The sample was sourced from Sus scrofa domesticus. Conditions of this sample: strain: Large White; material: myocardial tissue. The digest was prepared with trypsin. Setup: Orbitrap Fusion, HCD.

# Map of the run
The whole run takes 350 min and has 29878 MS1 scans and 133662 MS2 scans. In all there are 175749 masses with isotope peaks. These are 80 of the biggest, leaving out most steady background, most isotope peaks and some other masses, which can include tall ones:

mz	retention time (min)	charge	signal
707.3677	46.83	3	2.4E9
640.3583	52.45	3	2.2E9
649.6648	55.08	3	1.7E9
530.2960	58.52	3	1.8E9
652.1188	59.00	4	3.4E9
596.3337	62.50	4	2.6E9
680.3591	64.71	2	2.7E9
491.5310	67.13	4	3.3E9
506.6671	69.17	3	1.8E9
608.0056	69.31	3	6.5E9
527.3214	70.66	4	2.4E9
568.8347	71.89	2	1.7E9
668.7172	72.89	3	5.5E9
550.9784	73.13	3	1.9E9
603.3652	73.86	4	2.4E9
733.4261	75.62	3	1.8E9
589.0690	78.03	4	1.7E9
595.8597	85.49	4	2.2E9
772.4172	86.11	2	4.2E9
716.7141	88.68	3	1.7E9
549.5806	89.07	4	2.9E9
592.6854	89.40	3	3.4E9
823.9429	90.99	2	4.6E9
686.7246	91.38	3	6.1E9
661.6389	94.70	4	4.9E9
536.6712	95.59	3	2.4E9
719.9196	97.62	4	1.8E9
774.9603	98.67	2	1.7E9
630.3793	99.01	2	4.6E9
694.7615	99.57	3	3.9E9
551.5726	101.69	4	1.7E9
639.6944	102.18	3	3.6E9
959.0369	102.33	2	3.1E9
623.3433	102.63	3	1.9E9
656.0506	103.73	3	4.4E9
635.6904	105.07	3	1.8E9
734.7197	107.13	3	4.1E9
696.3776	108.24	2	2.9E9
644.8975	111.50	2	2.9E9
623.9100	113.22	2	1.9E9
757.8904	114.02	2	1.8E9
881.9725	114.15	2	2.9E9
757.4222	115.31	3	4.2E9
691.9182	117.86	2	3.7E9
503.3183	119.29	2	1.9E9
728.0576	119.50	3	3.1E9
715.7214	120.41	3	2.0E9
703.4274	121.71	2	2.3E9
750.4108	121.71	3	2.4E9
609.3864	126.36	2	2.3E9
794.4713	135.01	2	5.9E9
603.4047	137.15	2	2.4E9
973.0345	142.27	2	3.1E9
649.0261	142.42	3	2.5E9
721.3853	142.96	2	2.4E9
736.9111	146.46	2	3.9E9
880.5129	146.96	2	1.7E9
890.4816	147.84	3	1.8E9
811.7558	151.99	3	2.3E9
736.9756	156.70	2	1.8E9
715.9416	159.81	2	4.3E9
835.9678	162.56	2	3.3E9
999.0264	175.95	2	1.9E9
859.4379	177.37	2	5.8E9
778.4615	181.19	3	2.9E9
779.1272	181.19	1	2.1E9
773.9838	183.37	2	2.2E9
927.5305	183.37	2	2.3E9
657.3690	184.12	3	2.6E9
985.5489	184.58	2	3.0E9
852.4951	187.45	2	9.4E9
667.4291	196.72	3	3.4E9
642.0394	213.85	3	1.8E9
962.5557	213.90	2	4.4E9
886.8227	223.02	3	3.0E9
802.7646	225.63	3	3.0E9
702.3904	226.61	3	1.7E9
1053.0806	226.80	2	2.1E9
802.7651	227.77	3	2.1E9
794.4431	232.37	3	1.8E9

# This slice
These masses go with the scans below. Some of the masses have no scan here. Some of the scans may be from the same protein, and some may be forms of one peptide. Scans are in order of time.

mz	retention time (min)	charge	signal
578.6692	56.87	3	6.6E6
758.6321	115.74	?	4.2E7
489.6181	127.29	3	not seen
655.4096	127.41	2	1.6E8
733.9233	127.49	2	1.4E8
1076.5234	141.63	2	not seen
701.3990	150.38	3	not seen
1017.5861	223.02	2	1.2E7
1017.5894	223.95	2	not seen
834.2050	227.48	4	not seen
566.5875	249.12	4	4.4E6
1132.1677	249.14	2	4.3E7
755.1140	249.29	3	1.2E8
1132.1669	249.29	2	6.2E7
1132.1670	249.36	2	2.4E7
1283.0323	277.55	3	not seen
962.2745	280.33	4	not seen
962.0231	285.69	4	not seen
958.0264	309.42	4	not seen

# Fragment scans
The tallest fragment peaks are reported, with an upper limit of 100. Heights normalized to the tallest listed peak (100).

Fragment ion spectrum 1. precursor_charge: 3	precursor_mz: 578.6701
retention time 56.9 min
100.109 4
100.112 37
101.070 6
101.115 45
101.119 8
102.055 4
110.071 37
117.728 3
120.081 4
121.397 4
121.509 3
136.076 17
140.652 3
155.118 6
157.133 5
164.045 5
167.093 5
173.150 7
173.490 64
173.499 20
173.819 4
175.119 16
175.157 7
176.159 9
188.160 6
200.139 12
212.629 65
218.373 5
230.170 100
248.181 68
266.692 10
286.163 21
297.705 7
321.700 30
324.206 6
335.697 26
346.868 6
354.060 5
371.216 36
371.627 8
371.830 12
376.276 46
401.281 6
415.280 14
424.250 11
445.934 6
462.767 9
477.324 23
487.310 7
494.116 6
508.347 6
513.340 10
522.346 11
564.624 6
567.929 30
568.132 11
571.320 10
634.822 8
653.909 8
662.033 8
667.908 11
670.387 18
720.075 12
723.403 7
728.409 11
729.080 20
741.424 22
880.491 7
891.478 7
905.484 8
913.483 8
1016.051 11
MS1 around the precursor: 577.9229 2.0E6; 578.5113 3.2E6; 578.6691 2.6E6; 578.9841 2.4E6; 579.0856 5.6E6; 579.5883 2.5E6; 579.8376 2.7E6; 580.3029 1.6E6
Proposed peptides:
1. [+229.1629]-H[+57.0215]FVALSTNTTK[+229.1629]: highly likely, 90%
From: Glucose-6-phosphate isomerase (GPI, P08059)
Peak identities:
tag ion	230.17
b1++	212.63
y1+	376.28
Imm-H	110.07
b4++	371.22
b3++	335.70
y2+	477.32
b4+	741.42
b2++	286.16
b3+	670.39
b1+	424.25
b2+	571.32
y6+	880.49
Imm-F	120.08

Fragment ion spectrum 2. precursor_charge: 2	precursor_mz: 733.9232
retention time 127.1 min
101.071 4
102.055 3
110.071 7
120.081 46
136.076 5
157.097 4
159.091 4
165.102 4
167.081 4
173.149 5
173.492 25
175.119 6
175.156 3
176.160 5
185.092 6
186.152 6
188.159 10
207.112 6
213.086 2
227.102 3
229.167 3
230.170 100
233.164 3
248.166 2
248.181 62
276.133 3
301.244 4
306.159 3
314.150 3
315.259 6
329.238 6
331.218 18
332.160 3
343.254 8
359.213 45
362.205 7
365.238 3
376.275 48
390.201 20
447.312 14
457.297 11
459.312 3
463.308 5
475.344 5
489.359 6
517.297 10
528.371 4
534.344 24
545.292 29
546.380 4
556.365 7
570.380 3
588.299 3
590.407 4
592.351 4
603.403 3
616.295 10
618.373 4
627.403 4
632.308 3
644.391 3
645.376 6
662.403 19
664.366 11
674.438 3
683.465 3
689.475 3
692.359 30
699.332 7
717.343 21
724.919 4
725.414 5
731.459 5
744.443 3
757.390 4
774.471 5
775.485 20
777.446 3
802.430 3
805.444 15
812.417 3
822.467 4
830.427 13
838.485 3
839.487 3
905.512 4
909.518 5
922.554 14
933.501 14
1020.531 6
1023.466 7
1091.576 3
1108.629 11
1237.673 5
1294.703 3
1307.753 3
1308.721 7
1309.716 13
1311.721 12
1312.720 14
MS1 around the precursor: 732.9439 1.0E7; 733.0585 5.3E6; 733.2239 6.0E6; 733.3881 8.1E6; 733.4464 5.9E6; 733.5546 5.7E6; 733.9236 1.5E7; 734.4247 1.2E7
Proposed peptides:
1. [+229.1629]-EWFLQSAK[+229.1629]: almost certain, 99%
From: Glucose-6-phosphate isomerase (GPI, P08059)
Peak identities:
tag ion	230.17
y1+	376.28
Imm-F	120.08
b1+	359.21
b3+	692.36
b2+	545.29
y3+	534.34
y5+	775.49
y4+	662.40
a1+	331.22
b4+	805.44
y6+	922.55
y2+	447.31
b5+	933.50
y7+	1108.63
a3+	664.37
a2+	517.30
b6+	1020.53
y4-NH3+	645.38
prec-NH3++	725.41
Imm-Q	101.07
prec-H2O++	724.92
Imm-W	159.09
a5+	905.51
a4+	777.45
b7+	1091.58
Imm-E	102.06
y4-H2O+	644.39

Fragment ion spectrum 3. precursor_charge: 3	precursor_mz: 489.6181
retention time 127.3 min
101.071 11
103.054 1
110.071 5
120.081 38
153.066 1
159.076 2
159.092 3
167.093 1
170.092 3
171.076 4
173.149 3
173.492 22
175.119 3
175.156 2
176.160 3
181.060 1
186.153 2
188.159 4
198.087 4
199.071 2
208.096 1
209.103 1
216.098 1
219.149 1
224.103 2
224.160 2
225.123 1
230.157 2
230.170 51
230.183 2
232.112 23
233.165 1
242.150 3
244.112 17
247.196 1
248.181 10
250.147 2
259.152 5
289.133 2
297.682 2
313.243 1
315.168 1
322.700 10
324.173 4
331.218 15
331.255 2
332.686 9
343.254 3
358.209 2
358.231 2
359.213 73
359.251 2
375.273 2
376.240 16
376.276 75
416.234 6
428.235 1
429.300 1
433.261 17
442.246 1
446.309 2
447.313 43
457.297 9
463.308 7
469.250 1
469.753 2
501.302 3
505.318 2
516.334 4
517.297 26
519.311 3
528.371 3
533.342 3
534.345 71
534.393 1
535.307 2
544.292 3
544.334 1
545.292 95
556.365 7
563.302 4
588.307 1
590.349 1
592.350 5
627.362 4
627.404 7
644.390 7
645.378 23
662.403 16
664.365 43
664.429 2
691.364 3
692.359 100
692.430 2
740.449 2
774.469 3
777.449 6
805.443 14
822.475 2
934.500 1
The same neutral mass as scan 2, at another charge and at about the same time. Recurring here: that scan's b1+, b2+, b3+, b4+, y1+, y2+, y3+ and y4+.
Proposed peptides:
1. [+229.1629]-EWFLQSAK[+229.1629]: almost certain, 99%
From: Glucose-6-phosphate isomerase (GPI, P08059)
Peak identities:
b3+	692.36
b2+	545.29
y1+	376.28
b1+	359.21
y3+	534.35
tag ion	230.17
a3+	664.37
y2+	447.31
Imm-F	120.08
a2+	517.30
y4-NH3+	645.38
y4+	662.40
a1+	331.22
b4+	805.44
Imm-Q	101.07
y4-H2O++	322.70
y4-H2O+	644.39
a4+	777.45
y3-H2O+	516.33
internal-QS-H2O	198.09
Imm-W	159.09
internal-LQ	242.15
y2++	224.16
y1-NH3+	359.25
internal-SA	159.08
y2-H2O+	429.30
internal-QS	216.10

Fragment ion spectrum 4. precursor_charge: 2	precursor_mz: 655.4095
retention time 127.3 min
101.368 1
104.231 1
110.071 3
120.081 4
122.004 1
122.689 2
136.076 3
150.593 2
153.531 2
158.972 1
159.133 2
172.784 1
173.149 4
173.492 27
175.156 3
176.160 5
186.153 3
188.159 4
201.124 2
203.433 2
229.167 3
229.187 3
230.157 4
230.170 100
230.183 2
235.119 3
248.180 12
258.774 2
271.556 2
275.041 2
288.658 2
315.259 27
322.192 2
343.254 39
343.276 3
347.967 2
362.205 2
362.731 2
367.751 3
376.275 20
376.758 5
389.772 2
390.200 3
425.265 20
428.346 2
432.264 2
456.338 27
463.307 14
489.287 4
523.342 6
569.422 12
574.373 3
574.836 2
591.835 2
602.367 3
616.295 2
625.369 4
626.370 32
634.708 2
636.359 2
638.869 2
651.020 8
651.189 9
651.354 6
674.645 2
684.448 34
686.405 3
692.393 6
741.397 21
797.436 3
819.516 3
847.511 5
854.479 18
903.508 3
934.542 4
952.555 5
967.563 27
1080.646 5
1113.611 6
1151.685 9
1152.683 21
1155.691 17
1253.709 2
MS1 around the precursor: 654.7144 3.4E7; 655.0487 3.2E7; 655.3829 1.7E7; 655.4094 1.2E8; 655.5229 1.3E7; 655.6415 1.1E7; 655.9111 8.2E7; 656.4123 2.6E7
Proposed peptides:
1. [+229.1629]-ILLDYSK[+229.1629]: almost certain, 99%
From: Glucose-6-phosphate isomerase (GPI, P08059)
Peak identities:
tag ion	230.17
b1+	343.25
b4+	684.45
y3+	626.37
y6+	967.56
a1+	315.26
b2+	456.34
y4+	741.40
y1+	376.28
y5+	854.48
y2+	463.31
b3+	569.42
b5+	847.51
b6+	934.54
a5+	819.52
Imm-Y	136.08
a2+	428.35

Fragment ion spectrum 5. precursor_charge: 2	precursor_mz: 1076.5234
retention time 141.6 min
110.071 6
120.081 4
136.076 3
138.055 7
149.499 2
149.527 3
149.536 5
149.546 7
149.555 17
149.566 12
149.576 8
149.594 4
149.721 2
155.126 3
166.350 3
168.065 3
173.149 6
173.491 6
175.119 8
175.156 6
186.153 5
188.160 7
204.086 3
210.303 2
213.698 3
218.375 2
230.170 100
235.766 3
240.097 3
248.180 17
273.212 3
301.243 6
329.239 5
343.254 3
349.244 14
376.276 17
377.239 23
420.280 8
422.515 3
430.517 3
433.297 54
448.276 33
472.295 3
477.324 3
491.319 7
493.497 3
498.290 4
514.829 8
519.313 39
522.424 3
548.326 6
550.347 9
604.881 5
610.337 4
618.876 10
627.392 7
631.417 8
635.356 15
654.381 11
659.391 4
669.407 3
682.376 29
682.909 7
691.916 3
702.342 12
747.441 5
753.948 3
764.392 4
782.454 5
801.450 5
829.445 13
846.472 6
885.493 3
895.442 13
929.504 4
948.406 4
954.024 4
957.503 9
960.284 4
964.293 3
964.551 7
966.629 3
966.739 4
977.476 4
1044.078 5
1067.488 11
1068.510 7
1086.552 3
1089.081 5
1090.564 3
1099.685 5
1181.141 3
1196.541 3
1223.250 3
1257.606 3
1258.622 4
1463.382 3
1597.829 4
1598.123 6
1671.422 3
Proposed peptides:
1. [+229.1629]-FAAYFQQGDMESN[+0.9840]GK[+229.1629]: almost certain, 99%
From: Glucose-6-phosphate isomerase (GPI, P08059)
Peak identities:
tag ion	230.17
y2+	433.30
b3+	519.31
b2+	448.28
b4+	682.38
b1+	377.24
y1+	376.28
y4+	635.36
a1+	349.24
b5+	829.45
y6+	895.44
a4+	654.38
y8+	1067.49
b6+	957.50
a2+	420.28
a3+	491.32
y3+	548.33
a5+	801.45
Imm-F	120.08
a6+	929.50
y5+	764.39
b9+	1257.61
Imm-Y	136.08

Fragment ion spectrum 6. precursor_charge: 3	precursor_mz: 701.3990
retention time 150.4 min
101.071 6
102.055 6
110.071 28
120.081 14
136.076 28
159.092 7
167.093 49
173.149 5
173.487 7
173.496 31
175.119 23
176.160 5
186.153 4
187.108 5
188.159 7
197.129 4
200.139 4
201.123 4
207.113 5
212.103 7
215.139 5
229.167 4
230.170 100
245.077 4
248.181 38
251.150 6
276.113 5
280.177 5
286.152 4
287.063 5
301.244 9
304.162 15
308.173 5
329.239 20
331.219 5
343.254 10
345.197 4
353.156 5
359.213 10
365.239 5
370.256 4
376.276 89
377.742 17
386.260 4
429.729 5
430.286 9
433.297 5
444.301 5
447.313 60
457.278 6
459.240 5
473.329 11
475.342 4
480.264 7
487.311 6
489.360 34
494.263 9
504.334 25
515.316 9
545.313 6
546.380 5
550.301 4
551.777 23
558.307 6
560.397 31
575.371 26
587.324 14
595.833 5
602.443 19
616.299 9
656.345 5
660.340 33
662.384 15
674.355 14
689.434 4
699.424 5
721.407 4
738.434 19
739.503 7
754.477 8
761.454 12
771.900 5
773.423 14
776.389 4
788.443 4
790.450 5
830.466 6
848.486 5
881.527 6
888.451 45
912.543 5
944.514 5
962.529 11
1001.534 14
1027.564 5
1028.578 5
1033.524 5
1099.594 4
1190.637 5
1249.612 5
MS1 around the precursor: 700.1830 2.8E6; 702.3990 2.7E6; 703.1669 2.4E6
Proposed peptides:
1. [+229.1629]-VWFVSNIDGTH[+57.0215]IAK[+229.1629]: highly likely, 90%
From: Glucose-6-phosphate isomerase (GPI, P08059)
Peak identities:
tag ion	230.17
y1+	376.28
y2+	447.31
y3+	560.40
Imm-H	110.07
b1+	329.24
y4++	377.74
b3+	662.38
Imm-F	120.08
b4+	761.45
b6+	962.53
b2+	515.32
a1+	301.24
y2-NH3+	430.29
y4+	754.48
Imm-W	159.09
y6+	912.54
b8+	1190.64
b11++	771.90
y7+	1027.56
b5+	848.49
internal-GTH[+57.0215]	353.16
b6-H2O+	944.51

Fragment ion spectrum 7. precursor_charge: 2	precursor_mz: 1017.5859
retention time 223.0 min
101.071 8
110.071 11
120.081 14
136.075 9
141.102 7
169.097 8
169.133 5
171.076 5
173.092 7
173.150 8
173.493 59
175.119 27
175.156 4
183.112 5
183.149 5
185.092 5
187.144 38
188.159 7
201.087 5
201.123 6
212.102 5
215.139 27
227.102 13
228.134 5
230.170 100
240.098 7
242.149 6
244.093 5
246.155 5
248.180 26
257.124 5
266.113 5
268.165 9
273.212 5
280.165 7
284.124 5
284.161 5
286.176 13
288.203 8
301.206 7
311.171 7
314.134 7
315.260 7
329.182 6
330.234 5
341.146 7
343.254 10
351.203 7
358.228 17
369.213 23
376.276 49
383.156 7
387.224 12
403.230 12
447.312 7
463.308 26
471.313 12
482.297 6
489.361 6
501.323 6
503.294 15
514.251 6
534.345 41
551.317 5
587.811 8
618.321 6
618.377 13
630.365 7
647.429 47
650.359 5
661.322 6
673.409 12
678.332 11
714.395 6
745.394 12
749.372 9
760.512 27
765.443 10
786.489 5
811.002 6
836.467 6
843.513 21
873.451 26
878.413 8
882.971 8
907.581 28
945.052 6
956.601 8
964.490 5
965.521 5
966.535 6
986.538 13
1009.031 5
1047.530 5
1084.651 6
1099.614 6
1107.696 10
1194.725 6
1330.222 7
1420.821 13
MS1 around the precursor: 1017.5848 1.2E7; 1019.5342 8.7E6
Proposed peptides:
1. TLATLNPESSLFIIASK[+229.1629]: almost certain, 99%
From: Glucose-6-phosphate isomerase (GPI, P08059)
Peak identities:
tag ion	230.17
y1+	376.28
y4+	647.43
y3+	534.35
a2+	187.14
y6+	907.58
b2+	215.14
y5+	760.51
y2+	463.31
b4-H2O+	369.21
Imm-F	120.08
b3+	286.18
y11+	1420.82
b4+	387.22
y8+	1107.70
b3-H2O+	268.17
internal-TLN-H2O	311.17
internal-PES	314.13
internal-NPE	341.15
internal-PESSLF	661.32
internal-TLN	329.18
y9+	1194.73
b5-H2O+	482.30
internal-PESSL	514.25

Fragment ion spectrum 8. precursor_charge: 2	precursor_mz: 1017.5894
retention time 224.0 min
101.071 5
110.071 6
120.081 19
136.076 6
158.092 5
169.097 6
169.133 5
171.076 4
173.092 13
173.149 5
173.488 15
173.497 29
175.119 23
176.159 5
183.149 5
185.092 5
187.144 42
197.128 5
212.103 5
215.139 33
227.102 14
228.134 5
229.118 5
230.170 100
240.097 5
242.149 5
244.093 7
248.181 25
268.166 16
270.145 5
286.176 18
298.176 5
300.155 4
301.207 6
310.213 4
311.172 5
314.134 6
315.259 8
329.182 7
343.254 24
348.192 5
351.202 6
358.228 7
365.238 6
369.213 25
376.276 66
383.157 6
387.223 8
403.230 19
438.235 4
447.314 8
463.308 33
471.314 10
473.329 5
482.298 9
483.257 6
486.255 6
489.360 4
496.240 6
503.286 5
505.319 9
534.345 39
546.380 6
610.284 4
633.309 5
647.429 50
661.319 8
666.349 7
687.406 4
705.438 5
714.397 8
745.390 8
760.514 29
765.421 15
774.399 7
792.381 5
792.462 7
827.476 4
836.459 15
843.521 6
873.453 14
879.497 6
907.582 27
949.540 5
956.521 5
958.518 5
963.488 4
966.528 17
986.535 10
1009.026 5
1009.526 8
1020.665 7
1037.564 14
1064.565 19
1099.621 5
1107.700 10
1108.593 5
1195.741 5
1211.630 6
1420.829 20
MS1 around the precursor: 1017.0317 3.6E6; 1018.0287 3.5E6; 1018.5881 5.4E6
Same precursor as scan 7. The peaks in common include scan 7's y1+, y2+, y3+, y4+, y5+, y6+, y8+ and y11+.
Proposed peptides:
1. TLATLNPESSLFIIASK[+229.1629]: almost certain, 99%
From: Glucose-6-phosphate isomerase (GPI, P08059)
Peak identities:
tag ion	230.17
y1+	376.28
y4+	647.43
a2+	187.14
y3+	534.35
b2+	215.14
y2+	463.31
y5+	760.51
y6+	907.58
b4-H2O+	369.21
y11+	1420.83
Imm-F	120.08
b3+	286.18
b3-H2O+	268.17
y8+	1107.70
b5-H2O+	482.30
b4+	387.22
internal-PESSLF	661.32
internal-TLN	329.18
y7+	1020.67
internal-PES	314.13
b2-H2O+	197.13
internal-SLF	348.19
internal-TLN-H2O	311.17

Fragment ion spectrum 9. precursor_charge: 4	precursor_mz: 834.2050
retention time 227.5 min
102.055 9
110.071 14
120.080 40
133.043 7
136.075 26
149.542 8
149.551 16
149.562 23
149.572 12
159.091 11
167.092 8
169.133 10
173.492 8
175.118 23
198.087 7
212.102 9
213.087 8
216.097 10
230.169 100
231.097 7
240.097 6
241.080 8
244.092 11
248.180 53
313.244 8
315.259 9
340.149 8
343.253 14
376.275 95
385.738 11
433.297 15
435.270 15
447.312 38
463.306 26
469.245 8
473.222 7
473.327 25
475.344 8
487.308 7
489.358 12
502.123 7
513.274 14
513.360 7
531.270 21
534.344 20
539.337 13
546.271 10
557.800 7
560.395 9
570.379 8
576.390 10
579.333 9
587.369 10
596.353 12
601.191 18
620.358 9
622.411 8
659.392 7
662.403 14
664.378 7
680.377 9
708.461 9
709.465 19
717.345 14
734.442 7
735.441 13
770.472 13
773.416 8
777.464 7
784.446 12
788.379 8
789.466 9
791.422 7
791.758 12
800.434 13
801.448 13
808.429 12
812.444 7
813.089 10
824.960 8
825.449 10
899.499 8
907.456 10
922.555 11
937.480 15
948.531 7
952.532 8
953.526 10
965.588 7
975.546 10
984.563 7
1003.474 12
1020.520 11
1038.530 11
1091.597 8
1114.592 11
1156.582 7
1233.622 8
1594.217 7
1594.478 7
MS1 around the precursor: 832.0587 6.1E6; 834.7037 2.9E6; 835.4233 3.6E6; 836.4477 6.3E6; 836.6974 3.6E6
Proposed peptides:
1. [+229.1629]-TFTTQETITNAETAK[+229.1629]EWFLQSAK[+229.1629] via the M+1 peak: almost certain, 99%
From: Glucose-6-phosphate isomerase (GPI, P08059)
Peak identities:
tag ion	230.17
y1+	376.28
Imm-F	120.08
y2+	447.31
y3+	534.34
b6+	937.48
y4+	662.40
b7-H2O+	1020.52
Imm-W	159.09
y6+	922.56
b7+	1038.53
y13-NH3++	975.55
b3+	579.33
Imm-E	102.06
b4+	680.38
y15++	1091.60
y12++	948.53
internal-ETAK[+229.1629]	659.39

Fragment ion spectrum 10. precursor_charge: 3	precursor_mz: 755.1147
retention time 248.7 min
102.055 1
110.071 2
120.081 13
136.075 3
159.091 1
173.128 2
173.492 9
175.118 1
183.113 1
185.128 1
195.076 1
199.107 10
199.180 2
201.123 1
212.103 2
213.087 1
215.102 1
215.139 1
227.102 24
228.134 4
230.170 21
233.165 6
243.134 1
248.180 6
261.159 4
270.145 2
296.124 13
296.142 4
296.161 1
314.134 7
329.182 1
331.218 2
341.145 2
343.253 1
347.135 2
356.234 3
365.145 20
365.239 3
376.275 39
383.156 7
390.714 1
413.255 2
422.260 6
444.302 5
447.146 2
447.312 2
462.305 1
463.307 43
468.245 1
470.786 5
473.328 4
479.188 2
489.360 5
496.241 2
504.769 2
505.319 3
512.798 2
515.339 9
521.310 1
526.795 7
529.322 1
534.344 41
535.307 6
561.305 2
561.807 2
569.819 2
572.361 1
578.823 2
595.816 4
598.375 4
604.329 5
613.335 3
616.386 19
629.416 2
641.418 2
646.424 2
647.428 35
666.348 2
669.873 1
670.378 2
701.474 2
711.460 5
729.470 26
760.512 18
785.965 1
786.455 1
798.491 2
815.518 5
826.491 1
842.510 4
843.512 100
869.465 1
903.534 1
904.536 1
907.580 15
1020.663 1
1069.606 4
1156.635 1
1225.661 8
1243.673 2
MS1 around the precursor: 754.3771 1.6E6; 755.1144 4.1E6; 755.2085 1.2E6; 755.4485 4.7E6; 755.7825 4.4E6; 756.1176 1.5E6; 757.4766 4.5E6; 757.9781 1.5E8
Compared with scan 8, this peptide measures about 229.16 Da heavier. Shared peaks include scan 8's y1+, y2+, y3+, y4+, y5+, y6+ and y7+. Shifted by that mass: scan 8's b2+ to 444.30, b3+ to 515.34, b4+ to 616.39.
Proposed peptides:
1. [+229.1629]-TLATLNPESSLFIIASK[+229.1629]: almost certain, 99%
From: Glucose-6-phosphate isomerase (GPI, P08059)
Peak identities:
b6+	843.51
y2+	463.31
y3+	534.34
y1+	376.28
y4+	647.43
b5+	729.47
internal-PE	227.10
tag ion	230.17
b4+	616.39
y5+	760.51
y6+	907.58
Imm-F	120.08
internal-PES-H2O	296.12
internal-PE-CO	199.11
b3+	515.34
b10-H2O+	1225.66
internal-PES	314.13
internal-LF-CO	233.17
b5-H2O+	711.46
a6+	815.52
b2+	444.30
internal-LF	261.16
internal-LN	228.13
b4-H2O+	598.38
b8+	1069.61
internal-NP	212.10
a5+	701.47
b1+	331.22
internal-SL-CO	173.13
b10+	1243.67
internal-NPE	341.15
y4-H2O+	629.42
Imm-E	102.06
b6-NH3+	826.49
b9+	1156.64
internal-TLN	329.18
internal-SL	201.12
y7+	1020.66
internal-LA	185.13
internal-TL	215.14
internal-SL-H2O	183.11

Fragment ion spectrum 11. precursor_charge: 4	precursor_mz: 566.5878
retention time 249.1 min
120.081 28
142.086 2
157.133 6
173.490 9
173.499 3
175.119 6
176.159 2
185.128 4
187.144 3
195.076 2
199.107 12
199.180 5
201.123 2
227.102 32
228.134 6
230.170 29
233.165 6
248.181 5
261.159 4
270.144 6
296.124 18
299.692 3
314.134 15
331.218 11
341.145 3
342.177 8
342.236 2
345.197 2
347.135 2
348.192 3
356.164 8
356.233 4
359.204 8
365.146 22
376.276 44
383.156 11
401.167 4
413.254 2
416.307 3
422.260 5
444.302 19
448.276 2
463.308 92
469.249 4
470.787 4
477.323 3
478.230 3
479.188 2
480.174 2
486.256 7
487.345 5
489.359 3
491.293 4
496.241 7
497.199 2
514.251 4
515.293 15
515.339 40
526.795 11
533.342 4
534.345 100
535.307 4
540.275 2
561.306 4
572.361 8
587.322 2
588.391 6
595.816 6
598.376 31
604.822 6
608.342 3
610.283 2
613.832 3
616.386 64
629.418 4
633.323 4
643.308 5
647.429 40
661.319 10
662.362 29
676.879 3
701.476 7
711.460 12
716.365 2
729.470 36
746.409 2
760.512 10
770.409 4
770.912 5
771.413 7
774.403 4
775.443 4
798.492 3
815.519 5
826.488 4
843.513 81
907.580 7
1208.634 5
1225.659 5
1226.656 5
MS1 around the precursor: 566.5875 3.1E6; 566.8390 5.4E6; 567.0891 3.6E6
Same neutral mass as scan 10, at another charge and at about the same time. Shared peaks include scan 10's b5+, b6+, y1+, y2+, y3+, y4+, y5+ and y6+.
Proposed peptides:
1. [+229.1629]-TLATLNPESSLFIIASK[+229.1629]: almost certain, 99%
From: Glucose-6-phosphate isomerase (GPI, P08059)
Peak identities:
y3+	534.35
y2+	463.31
b6+	843.51
b4+	616.39
y1+	376.28
b3+	515.34
y4+	647.43
b5+	729.47
internal-PE	227.10
b4-H2O+	598.38
tag ion	230.17
Imm-F	120.08
b2+	444.30
internal-PES-H2O	296.12
internal-PES	314.13
internal-PE-CO	199.11
b5-H2O+	711.46
b1+	331.22
y5+	760.51
internal-PESSLF	661.32
a5+	701.48
y6+	907.58
a4+	588.39
internal-LA-CO	157.13
internal-LF-CO	233.17
internal-LN	228.13
b10-NH3+	1226.66
a3+	487.35
b10-H2O+	1225.66
a6+	815.52
internal-PESSL	514.25
y4-H2O+	629.42
internal-LA	185.13
internal-LF	261.16
b6-NH3+	826.49
internal-PESS	401.17
internal-NPE	341.15
a2+	416.31
internal-SLF	348.19
internal-SL	201.12

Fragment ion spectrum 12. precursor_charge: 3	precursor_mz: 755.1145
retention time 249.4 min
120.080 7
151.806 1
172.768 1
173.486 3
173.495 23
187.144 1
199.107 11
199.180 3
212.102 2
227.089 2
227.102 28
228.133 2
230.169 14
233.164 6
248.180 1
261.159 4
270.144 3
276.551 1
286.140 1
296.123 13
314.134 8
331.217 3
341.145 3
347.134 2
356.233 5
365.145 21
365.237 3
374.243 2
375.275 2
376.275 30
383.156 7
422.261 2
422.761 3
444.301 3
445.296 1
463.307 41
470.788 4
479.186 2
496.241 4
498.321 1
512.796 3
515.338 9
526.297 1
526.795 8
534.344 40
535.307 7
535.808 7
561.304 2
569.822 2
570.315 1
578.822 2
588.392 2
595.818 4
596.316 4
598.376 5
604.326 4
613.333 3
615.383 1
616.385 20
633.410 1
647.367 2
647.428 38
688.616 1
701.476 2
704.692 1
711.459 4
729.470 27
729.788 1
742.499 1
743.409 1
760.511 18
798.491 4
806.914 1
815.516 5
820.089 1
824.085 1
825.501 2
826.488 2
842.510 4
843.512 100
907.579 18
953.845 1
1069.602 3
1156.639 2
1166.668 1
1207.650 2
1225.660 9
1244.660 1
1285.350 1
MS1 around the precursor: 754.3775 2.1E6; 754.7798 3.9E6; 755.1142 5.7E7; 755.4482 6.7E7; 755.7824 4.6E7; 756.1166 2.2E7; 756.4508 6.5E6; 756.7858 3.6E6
Same neutral mass as scan 11, in a different charge state and at about the same time. Recurring here: that scan's b5+, b6+, y1+, y2+, y3+, y4+, y5+ and y6+.
Proposed peptides:
1. [+229.1629]-TLATLNPESSLFIIASK[+229.1629]: almost certain, 99%
From: Glucose-6-phosphate isomerase (GPI, P08059)
Peak identities:
b6+	843.51
y2+	463.31
y3+	534.34
y4+	647.43
y1+	376.28
internal-PE	227.10
b5+	729.47
b4+	616.39
y5+	760.51
y6+	907.58
tag ion	230.17
internal-PES-H2O	296.12
internal-PE-CO	199.11
b3+	515.34
b10-H2O+	1225.66
internal-PES	314.13
Imm-F	120.08
internal-LF-CO	233.16
b4-H2O+	598.38
a6+	815.52
b5-H2O+	711.46
internal-LF	261.16
b2+	444.30
internal-NPE	341.15
b1+	331.22
b8+	1069.60
internal-NP	212.10
b9+	1156.64
internal-LN	228.13
a4+	588.39
a5+	701.48
b6-H2O+	825.50
b6-NH3+	826.49
internal-LFI	374.24
y5-H2O+	742.50
y2-H2O+	445.30

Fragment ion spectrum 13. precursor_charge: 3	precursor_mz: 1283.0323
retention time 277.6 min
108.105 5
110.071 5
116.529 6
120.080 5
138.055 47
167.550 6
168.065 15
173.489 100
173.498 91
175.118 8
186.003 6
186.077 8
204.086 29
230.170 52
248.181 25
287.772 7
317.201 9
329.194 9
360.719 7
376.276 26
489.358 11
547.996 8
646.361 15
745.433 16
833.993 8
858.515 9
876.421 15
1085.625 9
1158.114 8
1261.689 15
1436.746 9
Proposed peptides:
1. [+229.1629]-SITDVINIGIGGSDLGPLM[+15.9949]VTEALK[+229.1629]PYSAEGPR via the M+2 peak: more likely than not, 75%
2. [+229.1629]-SITDVINIGIGGSDLGP[+15.9949]LMVTEALK[+229.1629]PYSAEGPR via the M+2 peak: less likely, 15%
From: Glucose-6-phosphate isomerase (GPI, P08059)
Peak identities, assuming the first:
tag ion	230.17
b5+	745.43
b4+	646.36
y8+	876.42
b6+	858.52
b1+	317.20
b8+	1085.63
y3+	329.19
y1+	175.12

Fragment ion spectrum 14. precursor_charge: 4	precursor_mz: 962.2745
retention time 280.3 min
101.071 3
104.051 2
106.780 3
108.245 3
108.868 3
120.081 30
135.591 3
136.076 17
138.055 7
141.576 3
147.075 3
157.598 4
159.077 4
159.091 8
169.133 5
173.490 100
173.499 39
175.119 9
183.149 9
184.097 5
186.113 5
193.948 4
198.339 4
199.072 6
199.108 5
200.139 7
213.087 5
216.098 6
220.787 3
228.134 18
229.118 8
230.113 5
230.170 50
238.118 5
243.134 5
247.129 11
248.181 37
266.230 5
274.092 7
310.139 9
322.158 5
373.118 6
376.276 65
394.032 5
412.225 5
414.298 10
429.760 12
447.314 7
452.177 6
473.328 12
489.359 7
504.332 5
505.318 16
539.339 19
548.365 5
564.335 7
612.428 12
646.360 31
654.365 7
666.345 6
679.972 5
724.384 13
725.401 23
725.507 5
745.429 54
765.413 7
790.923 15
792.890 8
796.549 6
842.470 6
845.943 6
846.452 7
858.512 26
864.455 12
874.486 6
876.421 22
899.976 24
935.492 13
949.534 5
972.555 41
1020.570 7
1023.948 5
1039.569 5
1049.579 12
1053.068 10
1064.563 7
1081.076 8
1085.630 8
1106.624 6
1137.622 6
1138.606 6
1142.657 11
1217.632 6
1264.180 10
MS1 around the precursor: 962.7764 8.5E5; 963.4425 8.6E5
Proposed peptides:
1. [+229.1629]-SITDVINIGIGGSDLGPLM[+15.9949]VTEALK[+229.1629]PYSAEGPR via the M+1 peak: more likely than not, 80%
2. [+229.1629]-SITDVINIGIGGSDLGP[+15.9949]LMVTEALK[+229.1629]PYSAEGPR via the M+1 peak: less likely, 10%
From: Glucose-6-phosphate isomerase (GPI, P08059)
Peak identities, assuming the first:
b5+	745.43
tag ion	230.17
b7+	972.56
b4+	646.36
b6+	858.51
y8+	876.42
internal-GIG	228.13
Imm-Y	136.08
b9+	1142.66
y1+	175.12
b8+	1085.63
y18++	1081.08
y12-NH3++	765.41
y19++	1137.62
Imm-M	104.05

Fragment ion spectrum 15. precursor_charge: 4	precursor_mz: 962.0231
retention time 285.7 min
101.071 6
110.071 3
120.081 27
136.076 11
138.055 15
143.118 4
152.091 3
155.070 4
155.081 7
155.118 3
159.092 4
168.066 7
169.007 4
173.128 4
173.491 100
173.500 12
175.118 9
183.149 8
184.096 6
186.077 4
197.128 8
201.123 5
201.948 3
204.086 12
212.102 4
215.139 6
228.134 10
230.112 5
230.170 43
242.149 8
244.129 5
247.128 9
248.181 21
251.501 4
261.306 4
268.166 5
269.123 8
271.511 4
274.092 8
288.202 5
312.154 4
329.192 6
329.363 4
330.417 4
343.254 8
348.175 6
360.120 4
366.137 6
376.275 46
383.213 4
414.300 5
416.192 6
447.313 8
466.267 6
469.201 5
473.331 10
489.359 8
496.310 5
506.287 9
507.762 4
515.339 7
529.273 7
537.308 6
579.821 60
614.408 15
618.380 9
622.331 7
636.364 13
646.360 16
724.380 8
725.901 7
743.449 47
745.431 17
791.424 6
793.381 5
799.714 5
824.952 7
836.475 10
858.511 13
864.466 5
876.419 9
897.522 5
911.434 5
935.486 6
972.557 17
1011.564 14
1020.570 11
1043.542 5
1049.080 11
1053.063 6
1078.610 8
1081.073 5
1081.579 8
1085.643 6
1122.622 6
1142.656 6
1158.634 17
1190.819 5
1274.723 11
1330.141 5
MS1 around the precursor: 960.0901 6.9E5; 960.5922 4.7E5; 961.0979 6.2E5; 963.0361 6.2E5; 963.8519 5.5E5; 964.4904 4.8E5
Proposed peptides:
1. [+229.1629]-SITDVINIGIGGSDLGPLM[+15.9949]VTEALK[+229.1629]PYSAEGPR: highly likely, 90%
From: Glucose-6-phosphate isomerase (GPI, P08059)
Peak identities:
tag ion	230.17
b5+	745.43
b7+	972.56
b4+	646.36
b6+	858.51
y18-CH4SO++	1049.08
Imm-Y	136.08
y8+	876.42
y1+	175.12
y18++ iso1	1081.58
y5+	529.27
y3+	329.19
b9+	1142.66
b8+	1085.64
y18++	1081.07

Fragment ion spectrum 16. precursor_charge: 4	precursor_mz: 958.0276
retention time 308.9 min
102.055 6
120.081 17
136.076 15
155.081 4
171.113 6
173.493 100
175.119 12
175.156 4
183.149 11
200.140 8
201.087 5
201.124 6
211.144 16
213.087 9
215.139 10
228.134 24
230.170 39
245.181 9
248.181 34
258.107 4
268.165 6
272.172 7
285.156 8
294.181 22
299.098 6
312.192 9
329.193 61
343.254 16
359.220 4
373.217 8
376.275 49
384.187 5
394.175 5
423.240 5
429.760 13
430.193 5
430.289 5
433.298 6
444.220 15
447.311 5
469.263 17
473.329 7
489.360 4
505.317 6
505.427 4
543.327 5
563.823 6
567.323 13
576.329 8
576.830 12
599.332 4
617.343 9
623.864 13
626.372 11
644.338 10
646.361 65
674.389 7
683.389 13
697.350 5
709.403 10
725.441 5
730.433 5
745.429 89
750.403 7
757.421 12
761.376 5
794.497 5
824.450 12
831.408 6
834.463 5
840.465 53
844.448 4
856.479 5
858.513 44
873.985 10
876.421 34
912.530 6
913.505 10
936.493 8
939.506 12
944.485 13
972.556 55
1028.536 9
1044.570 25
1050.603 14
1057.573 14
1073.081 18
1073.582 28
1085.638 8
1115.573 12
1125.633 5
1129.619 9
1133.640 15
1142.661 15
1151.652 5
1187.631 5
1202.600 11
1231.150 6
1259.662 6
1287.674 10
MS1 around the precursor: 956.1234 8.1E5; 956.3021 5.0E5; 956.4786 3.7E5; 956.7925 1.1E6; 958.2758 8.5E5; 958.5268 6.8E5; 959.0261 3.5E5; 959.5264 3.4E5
Compared with scan 15, this peptide measures about 15.98 Da lighter. Shared peaks include that scan's b5+, b6+, b7+, b8+, b9+, y1+, y3+ and y8+. Moved by the same mass, divided by the ion's charge: that scan's y18++ to 1073.08.
Proposed peptides:
1. [+229.1629]-SITDVINIGIGGSDLGPLMVTEALK[+229.1629]PYSAEGPR: highly likely, 95%
From: Glucose-6-phosphate isomerase (GPI, P08059)
Peak identities:
b5+	745.43
b4+	646.36
y3+	329.19
b7+	972.56
b6+	858.51
tag ion	230.17
y8+	876.42
y18++ iso1	1073.58
y17++	1044.57
internal-GIG	228.13
y18++	1073.08
Imm-Y	136.08
b9+	1142.66
y13++	824.45
y1+	175.12
y15++	939.51
y23++	1287.67
y14++	873.99
y11++	709.40
y19++	1129.62
y9++	617.34
internal-NIG	285.16
b8+	1085.64
y2+	272.17
Imm-E	102.06
internal-LGP	268.17
b2+	430.29
b9-NH3+	1125.63
internal-AEG	258.11

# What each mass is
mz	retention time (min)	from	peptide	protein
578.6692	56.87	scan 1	[+229.1629]-H[+57.0215]FVALSTNTTK[+229.1629]	GPI
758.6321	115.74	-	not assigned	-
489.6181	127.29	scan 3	[+229.1629]-EWFLQSAK[+229.1629]	GPI
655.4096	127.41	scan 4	[+229.1629]-ILLDYSK[+229.1629]	GPI
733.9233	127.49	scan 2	[+229.1629]-EWFLQSAK[+229.1629]	GPI
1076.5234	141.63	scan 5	[+229.1629]-FAAYFQQGDMESN[+0.9840]GK[+229.1629]	GPI
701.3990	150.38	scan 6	[+229.1629]-VWFVSNIDGTH[+57.0215]IAK[+229.1629]	GPI
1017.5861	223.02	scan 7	TLATLNPESSLFIIASK[+229.1629]	GPI
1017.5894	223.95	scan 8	TLATLNPESSLFIIASK[+229.1629]	GPI
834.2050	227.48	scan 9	[+229.1629]-TFTTQETITNAETAK[+229.1629]EWFLQSAK[+229.1629] via the M+1 peak	GPI
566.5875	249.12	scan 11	[+229.1629]-TLATLNPESSLFIIASK[+229.1629]	GPI
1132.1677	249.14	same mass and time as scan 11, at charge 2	[+229.1629]-TLATLNPESSLFIIASK[+229.1629]	GPI
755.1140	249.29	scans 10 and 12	[+229.1629]-TLATLNPESSLFIIASK[+229.1629]	GPI
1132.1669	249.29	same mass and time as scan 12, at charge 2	[+229.1629]-TLATLNPESSLFIIASK[+229.1629]	GPI
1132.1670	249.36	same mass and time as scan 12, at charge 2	[+229.1629]-TLATLNPESSLFIIASK[+229.1629]	GPI
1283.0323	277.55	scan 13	[+229.1629]-SITDVINIGIGGSDLGPLM[+15.9949]VTEALK[+229.1629]PYSAEGPR via the M+2 peak (site uncertain)	GPI
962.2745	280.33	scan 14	[+229.1629]-SITDVINIGIGGSDLGPLM[+15.9949]VTEALK[+229.1629]PYSAEGPR via the M+1 peak (site uncertain)	GPI
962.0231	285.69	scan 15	[+229.1629]-SITDVINIGIGGSDLGPLM[+15.9949]VTEALK[+229.1629]PYSAEGPR	GPI
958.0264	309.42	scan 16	[+229.1629]-SITDVINIGIGGSDLGPLMVTEALK[+229.1629]PYSAEGPR	GPI

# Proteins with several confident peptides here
- Scans 1, 2, 3, 4, 5, 6, 7, 8, 9, 10, 11, 12, 13, 14, 15 and 16: 8 peptides of Glucose-6-phosphate isomerase (GPI, P08059). These scans cover residues 51-57, 148-234, 242-252 and 348-362 of its 558 residues.